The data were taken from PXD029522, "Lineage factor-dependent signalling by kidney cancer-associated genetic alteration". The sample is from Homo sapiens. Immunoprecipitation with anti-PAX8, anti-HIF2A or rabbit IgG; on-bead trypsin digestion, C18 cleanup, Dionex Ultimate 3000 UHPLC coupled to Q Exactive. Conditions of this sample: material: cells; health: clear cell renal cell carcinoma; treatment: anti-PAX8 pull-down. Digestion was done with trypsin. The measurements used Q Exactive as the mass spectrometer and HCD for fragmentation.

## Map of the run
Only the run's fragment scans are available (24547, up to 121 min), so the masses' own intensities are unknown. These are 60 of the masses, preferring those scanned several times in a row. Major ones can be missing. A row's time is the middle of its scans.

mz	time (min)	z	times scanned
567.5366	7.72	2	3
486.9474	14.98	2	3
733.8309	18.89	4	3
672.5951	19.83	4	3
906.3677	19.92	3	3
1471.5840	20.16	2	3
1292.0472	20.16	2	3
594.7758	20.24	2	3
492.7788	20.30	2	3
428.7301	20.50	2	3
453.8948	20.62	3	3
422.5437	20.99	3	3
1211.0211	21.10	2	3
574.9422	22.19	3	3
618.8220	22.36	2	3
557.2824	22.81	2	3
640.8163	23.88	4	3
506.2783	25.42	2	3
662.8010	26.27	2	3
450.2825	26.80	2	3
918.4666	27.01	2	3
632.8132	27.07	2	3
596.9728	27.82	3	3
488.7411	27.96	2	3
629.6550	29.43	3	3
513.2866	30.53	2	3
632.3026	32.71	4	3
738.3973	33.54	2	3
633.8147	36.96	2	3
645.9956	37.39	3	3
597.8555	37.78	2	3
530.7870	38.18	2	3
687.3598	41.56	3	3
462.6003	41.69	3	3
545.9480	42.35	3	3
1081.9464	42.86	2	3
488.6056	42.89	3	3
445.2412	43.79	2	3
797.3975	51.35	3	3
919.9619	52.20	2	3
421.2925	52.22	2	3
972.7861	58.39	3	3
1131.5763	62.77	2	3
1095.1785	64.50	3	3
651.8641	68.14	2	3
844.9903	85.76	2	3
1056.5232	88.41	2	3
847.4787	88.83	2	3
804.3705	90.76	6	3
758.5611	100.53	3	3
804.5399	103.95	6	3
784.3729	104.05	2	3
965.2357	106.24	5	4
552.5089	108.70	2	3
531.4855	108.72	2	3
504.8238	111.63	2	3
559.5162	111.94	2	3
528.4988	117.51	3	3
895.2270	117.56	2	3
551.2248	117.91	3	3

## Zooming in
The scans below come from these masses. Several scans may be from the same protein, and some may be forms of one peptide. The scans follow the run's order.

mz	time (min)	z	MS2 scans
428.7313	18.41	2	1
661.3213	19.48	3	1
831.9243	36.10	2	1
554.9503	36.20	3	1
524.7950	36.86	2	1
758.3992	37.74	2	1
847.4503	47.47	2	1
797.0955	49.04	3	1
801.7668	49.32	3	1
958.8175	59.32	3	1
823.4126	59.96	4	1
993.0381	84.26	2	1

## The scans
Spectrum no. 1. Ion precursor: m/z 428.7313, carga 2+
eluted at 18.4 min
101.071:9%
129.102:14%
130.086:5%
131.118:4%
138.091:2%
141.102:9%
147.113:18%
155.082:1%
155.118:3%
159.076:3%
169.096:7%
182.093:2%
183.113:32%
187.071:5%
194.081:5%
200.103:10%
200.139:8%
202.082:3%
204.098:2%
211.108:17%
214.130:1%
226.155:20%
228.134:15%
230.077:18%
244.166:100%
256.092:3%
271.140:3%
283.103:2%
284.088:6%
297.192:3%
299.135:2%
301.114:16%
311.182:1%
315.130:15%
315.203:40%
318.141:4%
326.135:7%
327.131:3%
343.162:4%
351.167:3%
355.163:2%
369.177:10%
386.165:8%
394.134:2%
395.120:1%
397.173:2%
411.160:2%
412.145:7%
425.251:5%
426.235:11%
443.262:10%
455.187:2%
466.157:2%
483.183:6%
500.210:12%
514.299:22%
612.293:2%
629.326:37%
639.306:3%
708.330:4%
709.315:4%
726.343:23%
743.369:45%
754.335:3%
Peak assignments: imm(Q) 101.07, y1-H2O 129.10, y1-NH3 130.09, int AP-CO 141.10, y1 147.11, int DA-CO 159.08, int AP 169.10, int DA 187.07, int AQ 200.10, a2 200.14, int ND-CO 202.08, b2-NH3 211.11, y2-H2O 226.16, b2 228.13, int ND 230.08, y2 244.17, int AQA 271.14, y3-H2O 297.19, int NDA 301.11, int DAQ 315.13, y3 315.20, b3-NH3 326.14, b3 343.16, int DAQA 386.17, b4-NH3 397.17, y4-H2O 425.25, y4-NH3 426.24, y4 443.26, y5 514.30, y6 629.33, y7-NH3 726.34, y7 743.37
Proposed sequence: LNDAQAPK, 99%
Source protein: Immunoglobulin G-binding protein A (spa, P38507, Staphylococcus aureus), a common contaminant

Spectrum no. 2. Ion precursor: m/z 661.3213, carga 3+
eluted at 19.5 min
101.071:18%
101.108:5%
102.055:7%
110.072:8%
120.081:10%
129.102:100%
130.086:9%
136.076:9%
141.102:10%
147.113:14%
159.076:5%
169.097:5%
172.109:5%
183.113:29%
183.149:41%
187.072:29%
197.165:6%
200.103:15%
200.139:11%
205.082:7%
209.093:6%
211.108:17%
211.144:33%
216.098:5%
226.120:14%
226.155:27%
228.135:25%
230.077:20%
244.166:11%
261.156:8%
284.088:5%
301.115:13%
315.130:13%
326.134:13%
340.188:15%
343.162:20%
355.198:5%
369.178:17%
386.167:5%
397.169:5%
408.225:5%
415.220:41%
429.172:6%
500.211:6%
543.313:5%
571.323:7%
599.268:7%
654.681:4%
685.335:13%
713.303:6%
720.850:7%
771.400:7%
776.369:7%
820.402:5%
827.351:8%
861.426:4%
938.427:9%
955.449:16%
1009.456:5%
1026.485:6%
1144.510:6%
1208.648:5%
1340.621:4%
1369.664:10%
Peak assignments: none made
Proposed sequence: unassigned

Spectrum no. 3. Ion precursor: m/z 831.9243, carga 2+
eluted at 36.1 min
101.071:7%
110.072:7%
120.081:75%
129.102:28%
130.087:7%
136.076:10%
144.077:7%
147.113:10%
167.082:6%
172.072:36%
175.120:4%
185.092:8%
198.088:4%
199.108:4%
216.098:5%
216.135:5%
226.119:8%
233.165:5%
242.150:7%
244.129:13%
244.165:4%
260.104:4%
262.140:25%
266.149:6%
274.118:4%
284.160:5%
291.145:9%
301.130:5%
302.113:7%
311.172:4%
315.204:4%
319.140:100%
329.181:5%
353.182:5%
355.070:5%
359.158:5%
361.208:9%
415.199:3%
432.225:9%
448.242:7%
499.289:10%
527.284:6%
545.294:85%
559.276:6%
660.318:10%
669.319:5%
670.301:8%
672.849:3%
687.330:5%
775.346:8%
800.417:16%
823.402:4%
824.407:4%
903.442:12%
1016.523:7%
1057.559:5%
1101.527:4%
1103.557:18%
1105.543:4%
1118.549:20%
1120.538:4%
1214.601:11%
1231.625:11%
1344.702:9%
Peak assignments: imm(Q) 101.07, imm(F) 120.08, y1-H2O 129.10, y1-NH3 130.09, a2 144.08, y1 147.11, int PS-H2O 167.08, b2 172.07, int PS 185.09, int QS-H2O 198.09, int QS 216.10, int IQ 242.15, y2-H2O 244.13, y2 262.14, int PSV-H2O 266.15, int PSV 284.16, a3 291.15, b3-H2O 301.13, b3-NH3 302.11, int IQS-H2O 311.17, b3 319.14, int IQS 329.18, int KDD 359.16, y3 361.21, b4-NH3 415.20, b4 432.23, y4 448.24, y5-H2O 527.28, y5 545.29, y6 660.32, y12(2+) 672.85, y7 775.35, parent-NH3(2+) 823.40, y8 903.44, y9 1016.52, b10-NH3 1101.53, y10 1103.56, b10 1118.55, y11-NH3 1214.60, y11 1231.63, y12 1344.70
Proposed sequence: NGFIQSLKDDPSVS[+27.9949]K, 90%
Source protein: Immunoglobulin G-binding protein A (spa, P38507, Staphylococcus aureus), a common contaminant

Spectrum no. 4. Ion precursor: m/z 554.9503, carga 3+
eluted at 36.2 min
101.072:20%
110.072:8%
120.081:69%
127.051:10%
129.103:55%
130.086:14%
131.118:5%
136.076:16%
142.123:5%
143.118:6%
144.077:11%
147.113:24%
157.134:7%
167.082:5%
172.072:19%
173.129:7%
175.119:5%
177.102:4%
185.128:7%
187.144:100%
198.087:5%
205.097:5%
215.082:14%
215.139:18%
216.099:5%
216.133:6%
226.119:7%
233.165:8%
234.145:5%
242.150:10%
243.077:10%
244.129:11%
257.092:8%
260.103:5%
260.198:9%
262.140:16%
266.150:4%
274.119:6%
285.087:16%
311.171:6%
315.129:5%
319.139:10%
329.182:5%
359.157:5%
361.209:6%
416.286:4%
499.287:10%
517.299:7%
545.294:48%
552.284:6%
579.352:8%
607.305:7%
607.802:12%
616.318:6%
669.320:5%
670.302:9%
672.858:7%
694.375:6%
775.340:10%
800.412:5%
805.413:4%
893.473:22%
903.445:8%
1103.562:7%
Same neutral mass as scan 3, in a different charge state and at about the same time. Recurring here: scan 3's b3, y1, y2, y3, y5, y8, y10 and y12(2+).
Peak assignments: imm(Q) 101.07, imm(F) 120.08, y1-H2O 129.10, y1-NH3 130.09, a2 144.08, y1 147.11, b2 172.07, y2-H2O 244.13, y2 262.14, int IQS-H2O 311.17, b3 319.14, int IQS 329.18, int KDD 359.16, y3 361.21, y5 545.29, y10(2+) 552.28, y11-H2O(2+) 607.31, y11-NH3(2+) 607.80, y11(2+) 616.32, y12(2+) 672.86, y8 903.45, y10 1103.56
Proposed sequence: NGFIQSLKDDPSVS[+27.9949]K, 85%; alternatively another sequence or form, 15%
Source protein: Immunoglobulin G-binding protein A (spa, P38507, Staphylococcus aureus), a common contaminant

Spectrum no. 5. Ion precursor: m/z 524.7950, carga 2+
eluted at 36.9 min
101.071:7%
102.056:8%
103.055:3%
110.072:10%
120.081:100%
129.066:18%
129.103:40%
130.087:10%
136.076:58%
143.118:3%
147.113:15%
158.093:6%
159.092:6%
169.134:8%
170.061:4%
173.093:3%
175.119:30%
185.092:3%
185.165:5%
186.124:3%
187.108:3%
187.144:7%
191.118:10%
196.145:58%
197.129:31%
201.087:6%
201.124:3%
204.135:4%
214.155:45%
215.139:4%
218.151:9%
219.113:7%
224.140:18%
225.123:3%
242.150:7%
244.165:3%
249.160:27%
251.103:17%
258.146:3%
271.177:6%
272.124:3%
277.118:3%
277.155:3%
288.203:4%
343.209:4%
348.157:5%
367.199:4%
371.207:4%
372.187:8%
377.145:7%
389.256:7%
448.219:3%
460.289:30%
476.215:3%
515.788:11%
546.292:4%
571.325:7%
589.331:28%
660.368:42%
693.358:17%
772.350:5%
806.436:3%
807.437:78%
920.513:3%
Peak assignments: a1 101.07, imm(E) 102.06, imm(F) 120.08, y1-NH3 158.09, int AT 173.09, y1 175.12, int TL-CO 187.14, int FA-CO 191.12, int TL-H2O 197.13, int AE 201.09, a2 214.16, int TL 215.14, int FA 219.11, b2-H2O 224.14, b2-NH3 225.12, b2 242.15, y2-NH3 271.18, int AEA 272.12, y2 288.20, int FAE 348.16, b3-H2O 371.21, y3 389.26, y4 460.29, parent-H2O(2+) 515.79, y5-H2O 571.33, y5 589.33, y6 660.37, y7 807.44, y8 920.51
Proposed sequence: QIFAEATLR, 99%
Source protein: ATPase family gene 2 protein homolog A (AFG2A, Q8NB90)

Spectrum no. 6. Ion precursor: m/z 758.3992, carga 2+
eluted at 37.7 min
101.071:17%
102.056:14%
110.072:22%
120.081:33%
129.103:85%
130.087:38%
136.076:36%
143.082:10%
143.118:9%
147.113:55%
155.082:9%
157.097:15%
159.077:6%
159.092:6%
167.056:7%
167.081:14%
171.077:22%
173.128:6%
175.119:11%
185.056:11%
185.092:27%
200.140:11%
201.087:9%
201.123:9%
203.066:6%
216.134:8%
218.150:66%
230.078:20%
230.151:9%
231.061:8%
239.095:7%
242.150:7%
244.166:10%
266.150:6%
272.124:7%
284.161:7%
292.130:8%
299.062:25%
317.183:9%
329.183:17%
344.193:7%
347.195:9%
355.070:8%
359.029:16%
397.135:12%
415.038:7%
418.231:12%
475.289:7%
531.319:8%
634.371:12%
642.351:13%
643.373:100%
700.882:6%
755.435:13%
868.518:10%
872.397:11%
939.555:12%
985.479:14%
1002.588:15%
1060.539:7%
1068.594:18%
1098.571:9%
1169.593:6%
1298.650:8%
Peak assignments: imm(E) 102.06, y1-H2O 129.10, y1-NH3 130.09, y1 147.11, int PS-CO 157.10, int PS-H2O 167.08, int PS 185.09, y2-H2O 200.14, int AE 201.09, y2-NH3 201.12, a2 203.07, y2 218.15, int SK[+14.0157] 230.15, b2 231.06, int PSV-H2O 266.15, int AEA 272.12, int PSV 284.16, y3-H2O 329.18, y3 347.20, b4-H2O 397.14, y4 418.23, y5 531.32, y12-H2O(2+) 634.37, int PSVSK[+14.0157]E 642.35, y12(2+) 643.37, y13(2+) 700.88, y7-H2O 755.44, b8 872.40, b9 985.48, y9 1002.59, b10 1098.57, b11 1169.59, b12 1298.65
Proposed sequence: DDPSVSK[+14.0157]EILAEAK, 70%; alternatively DDPSVSKE[+14.0157]ILAEAK, 15%
Positional isomers that this scan does not fully resolve.
Source protein: Immunoglobulin G-binding protein A (spa, P38507, Staphylococcus aureus), a common contaminant

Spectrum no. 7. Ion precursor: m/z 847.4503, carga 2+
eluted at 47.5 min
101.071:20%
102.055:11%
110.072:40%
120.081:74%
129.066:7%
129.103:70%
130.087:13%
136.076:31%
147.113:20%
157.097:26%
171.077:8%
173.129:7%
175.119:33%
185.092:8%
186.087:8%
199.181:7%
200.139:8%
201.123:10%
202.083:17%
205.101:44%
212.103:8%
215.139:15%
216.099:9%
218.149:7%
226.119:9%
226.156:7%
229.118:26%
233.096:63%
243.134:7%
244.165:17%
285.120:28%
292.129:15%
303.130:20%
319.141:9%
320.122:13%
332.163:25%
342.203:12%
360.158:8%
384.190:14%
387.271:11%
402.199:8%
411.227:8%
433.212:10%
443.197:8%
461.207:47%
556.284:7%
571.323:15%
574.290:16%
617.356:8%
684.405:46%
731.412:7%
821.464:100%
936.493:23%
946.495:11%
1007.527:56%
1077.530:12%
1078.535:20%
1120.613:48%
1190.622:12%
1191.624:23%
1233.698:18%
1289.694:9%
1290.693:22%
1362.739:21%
Peak assignments: imm(E) 102.06, imm(H) 110.07, y1 175.12, int VE-CO 201.12, a2 205.10, int EI-CO 215.14, int VE 229.12, b2 233.10, int EI 243.13, b3 332.16, int VEI 342.20, int MVE 360.16, y3 387.27, int PAEL 411.23, a4 433.21, b4-H2O 443.20, b4 461.21, b5-H2O 556.28, b5 574.29, y11(2+) 617.36, y6 684.41, y13(2+) 731.41, y7 821.46, y8 936.49, y9 1007.53, y10 1120.61, y11 1233.70, y12 1362.74
Proposed sequence: TMVEIIADHPAELVR, 99%
Source protein: Runt-related transcription factor 2 (RUNX2, Q13950)

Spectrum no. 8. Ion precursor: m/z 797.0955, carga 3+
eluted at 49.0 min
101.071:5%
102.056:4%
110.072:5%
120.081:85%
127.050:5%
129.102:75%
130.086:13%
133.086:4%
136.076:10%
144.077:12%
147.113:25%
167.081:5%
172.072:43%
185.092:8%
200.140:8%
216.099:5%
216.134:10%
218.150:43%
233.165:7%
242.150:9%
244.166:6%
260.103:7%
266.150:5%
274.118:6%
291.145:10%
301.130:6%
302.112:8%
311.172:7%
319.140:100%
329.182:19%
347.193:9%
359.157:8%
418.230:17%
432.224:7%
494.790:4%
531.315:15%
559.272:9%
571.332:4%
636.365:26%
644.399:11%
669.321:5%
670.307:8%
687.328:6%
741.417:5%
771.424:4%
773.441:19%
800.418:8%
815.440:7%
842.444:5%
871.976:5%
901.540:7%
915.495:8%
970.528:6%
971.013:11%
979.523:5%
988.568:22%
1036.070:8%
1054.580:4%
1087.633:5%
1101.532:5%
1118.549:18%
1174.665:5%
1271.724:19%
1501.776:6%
Compared with scan 3, the neutral mass is about 726.43 Da heavier. The peaks in common include scan 3's b2, b3, b4, b10 and y1. Shifted by that mass: that scan's y2 to 988.57 (y9 here), y3 to 1087.63 (y10 here), y4 to 1174.67 (y11 here), y5 to 1271.72 (y12 here), y7 to 1501.78 (y14 here).
Peak assignments: imm(Q) 101.07, imm(E) 102.06, imm(F) 120.08, y1-H2O 129.10, y1-NH3 130.09, a2 144.08, y1 147.11, int PS-H2O 167.08, b2 172.07, int PS 185.09, y2-H2O 200.14, int QS 216.10, int SK 216.13, y2 218.15, int IQ 242.15, a3 291.15, b3-H2O 301.13, b3-NH3 302.11, b3 319.14, y3-H2O 329.18, y3 347.19, int KDD 359.16, y4 418.23, b4 432.22, y9(2+) 494.79, y5 531.32, y12(2+) 636.37, y6 644.40, y7 773.44, y15(2+) 815.44, y16(2+) 871.98, y8 901.54, y17(2+) 915.50, y18-H2O(2+) 970.53, y18-NH3(2+) 971.01, y18(2+) 979.52, y9 988.57, y19(2+) 1036.07, y10 1087.63, b10-NH3 1101.53, b10 1118.55, y11 1174.67, y12 1271.72, y14 1501.78
Proposed sequence: NGFIQSLKDDPSVSKEILAEAK, 99%
Source protein: Immunoglobulin G-binding protein A (spa, P38507, Staphylococcus aureus), a common contaminant

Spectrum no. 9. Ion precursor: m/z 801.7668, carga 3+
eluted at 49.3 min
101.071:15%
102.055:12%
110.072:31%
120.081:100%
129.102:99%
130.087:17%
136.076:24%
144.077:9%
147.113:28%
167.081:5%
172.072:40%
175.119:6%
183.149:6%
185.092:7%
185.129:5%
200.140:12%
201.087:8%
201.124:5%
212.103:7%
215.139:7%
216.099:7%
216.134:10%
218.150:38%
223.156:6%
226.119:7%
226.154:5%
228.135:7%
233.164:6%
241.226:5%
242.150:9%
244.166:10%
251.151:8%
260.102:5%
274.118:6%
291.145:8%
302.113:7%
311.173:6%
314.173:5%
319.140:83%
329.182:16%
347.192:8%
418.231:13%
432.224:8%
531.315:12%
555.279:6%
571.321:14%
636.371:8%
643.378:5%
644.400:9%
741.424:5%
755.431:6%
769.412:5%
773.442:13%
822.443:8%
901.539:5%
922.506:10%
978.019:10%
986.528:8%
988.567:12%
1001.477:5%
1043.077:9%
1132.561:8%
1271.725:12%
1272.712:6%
Peak assignments: none made
Proposed sequence: no confident match

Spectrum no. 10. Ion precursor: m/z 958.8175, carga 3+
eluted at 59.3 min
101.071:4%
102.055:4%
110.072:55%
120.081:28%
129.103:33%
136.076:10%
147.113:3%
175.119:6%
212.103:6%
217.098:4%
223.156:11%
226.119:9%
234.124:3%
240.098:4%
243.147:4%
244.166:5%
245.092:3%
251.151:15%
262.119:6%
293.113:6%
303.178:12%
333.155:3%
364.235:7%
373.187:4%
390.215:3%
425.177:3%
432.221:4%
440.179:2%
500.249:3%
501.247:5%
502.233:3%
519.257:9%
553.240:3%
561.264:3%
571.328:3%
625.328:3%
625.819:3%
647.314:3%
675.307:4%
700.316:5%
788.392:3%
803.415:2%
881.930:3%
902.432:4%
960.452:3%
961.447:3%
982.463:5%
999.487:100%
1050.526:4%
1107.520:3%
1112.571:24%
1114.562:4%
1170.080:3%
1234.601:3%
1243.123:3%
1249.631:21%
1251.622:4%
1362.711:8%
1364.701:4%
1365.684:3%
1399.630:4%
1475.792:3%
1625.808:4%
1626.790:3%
Peak assignments: imm(Q) 101.07, imm(E) 102.06, imm(H) 110.07, imm(F) 120.08, imm(Y) 136.08, y1 175.12, int PN 212.10, int LH-CO 223.16, a2 234.12, int NK 243.15, b2-NH3 245.09, int LH 251.15, b2 262.12, int YE 293.11, y2 303.18, int NAF 333.16, int ILH 364.24, b3-NH3 373.19, b3 390.22, y3 432.22, int FYE 440.18, y8(2+) 500.25, b4-H2O 501.25, b4-NH3 502.23, b4 519.26, y4 561.26, b5 647.31, y5 675.31, b11(2+) 700.32, y6 788.39, b14(2+) 881.93, y7 902.43, b8 960.45, b8+i 961.45, y8-NH3 982.46, y8 999.49, y17(2+) 1050.53, b9 1107.52, y9 1112.57, y18(2+) 1114.56, y19-NH3(2+) 1170.08, y20-NH3(2+) 1234.60, y20(2+) 1243.12, y10 1249.63, y11 1362.71, b11 1399.63, y12 1475.79, b13 1625.81
Proposed sequence: FNKEQQNAFYEILHLPNLNEEQR, 99%
Source protein: Immunoglobulin G-binding protein A (spa, P38507, Staphylococcus aureus), a common contaminant

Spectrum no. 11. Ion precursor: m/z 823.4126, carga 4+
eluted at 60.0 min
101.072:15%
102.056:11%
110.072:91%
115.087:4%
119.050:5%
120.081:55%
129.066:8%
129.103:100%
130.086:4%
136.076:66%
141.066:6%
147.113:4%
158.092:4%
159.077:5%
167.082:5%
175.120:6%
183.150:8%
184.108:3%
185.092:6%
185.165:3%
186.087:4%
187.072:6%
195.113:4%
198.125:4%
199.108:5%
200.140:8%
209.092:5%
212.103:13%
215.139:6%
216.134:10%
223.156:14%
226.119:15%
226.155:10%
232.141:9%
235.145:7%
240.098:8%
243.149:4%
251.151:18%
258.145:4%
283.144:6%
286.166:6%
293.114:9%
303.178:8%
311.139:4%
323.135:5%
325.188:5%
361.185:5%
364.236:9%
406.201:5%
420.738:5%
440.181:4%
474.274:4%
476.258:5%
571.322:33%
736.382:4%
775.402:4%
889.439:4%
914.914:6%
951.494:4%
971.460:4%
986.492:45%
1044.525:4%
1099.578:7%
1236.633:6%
Peak assignments: imm(Q) 101.07, imm(E) 102.06, imm(H) 110.07, imm(F) 120.08, imm(Y) 136.08, y1-NH3 158.09, a2 159.08, y1 175.12, int PN-CO 184.11, b2 187.07, int PN 212.10, int LT 215.14, int LH-CO 223.16, int LH 251.15, int KE 258.15, int FY-CO 283.14, int YE 293.11, y2 303.18, int FY 311.14, int LPN 325.19, int ILH 364.24, int YEI 406.20, int FYE 440.18, y6 775.40, y7 889.44, b15(2+) 914.91, y15(2+) 951.49, b16(2+) 971.46, y8 986.49, y17(2+) 1044.53, y9 1099.58, y10 1236.63
Proposed sequence: ADNKFNKEQQN[+0.9840]AFYEILHLPNLTEEQR, 70%; alternatively ADN[+0.9840]KFNKEQQNAFYEILHLPNLTEEQR, 5%; alternatively ADNKFN[+0.9840]KEQQNAFYEILHLPNLTEEQR, 5%; alternatively another sequence or form, 20%
Positional isomers that this scan does not fully resolve.
Source protein: Immunoglobulin G-binding protein A (spa, P38507, Staphylococcus aureus), a common contaminant

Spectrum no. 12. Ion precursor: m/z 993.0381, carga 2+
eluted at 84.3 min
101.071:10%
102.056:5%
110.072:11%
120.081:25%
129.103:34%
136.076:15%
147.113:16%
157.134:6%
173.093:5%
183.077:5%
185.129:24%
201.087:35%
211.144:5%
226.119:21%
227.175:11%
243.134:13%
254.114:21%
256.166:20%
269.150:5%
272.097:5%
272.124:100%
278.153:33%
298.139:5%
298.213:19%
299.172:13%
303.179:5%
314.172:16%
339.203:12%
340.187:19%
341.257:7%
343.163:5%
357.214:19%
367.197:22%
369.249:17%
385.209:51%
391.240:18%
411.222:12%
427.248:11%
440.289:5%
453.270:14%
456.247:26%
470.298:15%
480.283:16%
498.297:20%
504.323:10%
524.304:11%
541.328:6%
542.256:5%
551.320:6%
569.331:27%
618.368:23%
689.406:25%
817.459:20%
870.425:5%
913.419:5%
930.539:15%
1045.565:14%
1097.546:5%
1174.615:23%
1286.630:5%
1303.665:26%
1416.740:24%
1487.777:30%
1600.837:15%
Peak assignments: imm(Q) 101.07, a1 102.06, y1-H2O 129.10, y1 147.11, int AL-CO 157.13, a2 173.09, b2-H2O 183.08, int AL 185.13, b2 201.09, int LL 227.18, int LE 243.13, b3-H2O 254.11, int AAL 256.17, b3 272.12, y2 278.15, int ALL 298.21, int ANL 299.17, int ALE 314.17, a4 357.21, b4-H2O 367.20, int AALL 369.25, b4 385.21, y3 391.24, a5 470.30, b5-H2O 480.28, b5 498.30, y4 504.32, b6-H2O 551.32, b6 569.33, y5 618.37, y6 689.41, y7 817.46, y8 930.54, y9 1045.57, y10 1174.62, y11-NH3 1286.63, y11 1303.67, y12 1416.74, y13 1487.78
Proposed sequence: EAALLALEEDIQANLIMK, 99%
Source protein: ATPase family gene 2 protein homolog A (AFG2A, Q8NB90)

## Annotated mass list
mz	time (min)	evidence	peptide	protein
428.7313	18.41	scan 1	LNDAQAPK	spa of Staphylococcus aureus, a contaminant
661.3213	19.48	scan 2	unknown	-
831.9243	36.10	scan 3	NGFIQSLKDDPSVS[+27.9949]K	spa of Staphylococcus aureus, a contaminant
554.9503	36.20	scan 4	NGFIQSLKDDPSVS[+27.9949]K	spa of Staphylococcus aureus, a contaminant
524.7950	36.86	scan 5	QIFAEATLR	AFG2A
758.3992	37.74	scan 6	DDPSVSK[+14.0157]EILAEAK (site uncertain)	spa of Staphylococcus aureus, a contaminant
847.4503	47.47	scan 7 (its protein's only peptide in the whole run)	TMVEIIADHPAELVR	RUNX2 (rests on one peptide)
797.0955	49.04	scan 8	NGFIQSLKDDPSVSKEILAEAK	spa of Staphylococcus aureus, a contaminant
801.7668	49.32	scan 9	unknown	-
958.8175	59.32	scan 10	FNKEQQNAFYEILHLPNLNEEQR	spa of Staphylococcus aureus, a contaminant
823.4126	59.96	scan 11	ADNKFNKEQQN[+0.9840]AFYEILHLPNLTEEQR (site uncertain)	spa of Staphylococcus aureus, a contaminant
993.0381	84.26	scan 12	EAALLALEEDIQANLIMK	AFG2A

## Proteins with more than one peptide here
- Scans 1, 3, 4, 6, 8, 10 and 11: 6 peptides of Immunoglobulin G-binding protein A (spa, P38507, Staphylococcus aureus), a common contaminant. These scans cover residues 216-238 and 262-318 of its 508 residues.
- Scans 5 and 12: 2 peptides of ATPase family gene 2 protein homolog A (AFG2A, Q8NB90). These scans cover residues 437-445 and 842-859 of its 893 residues.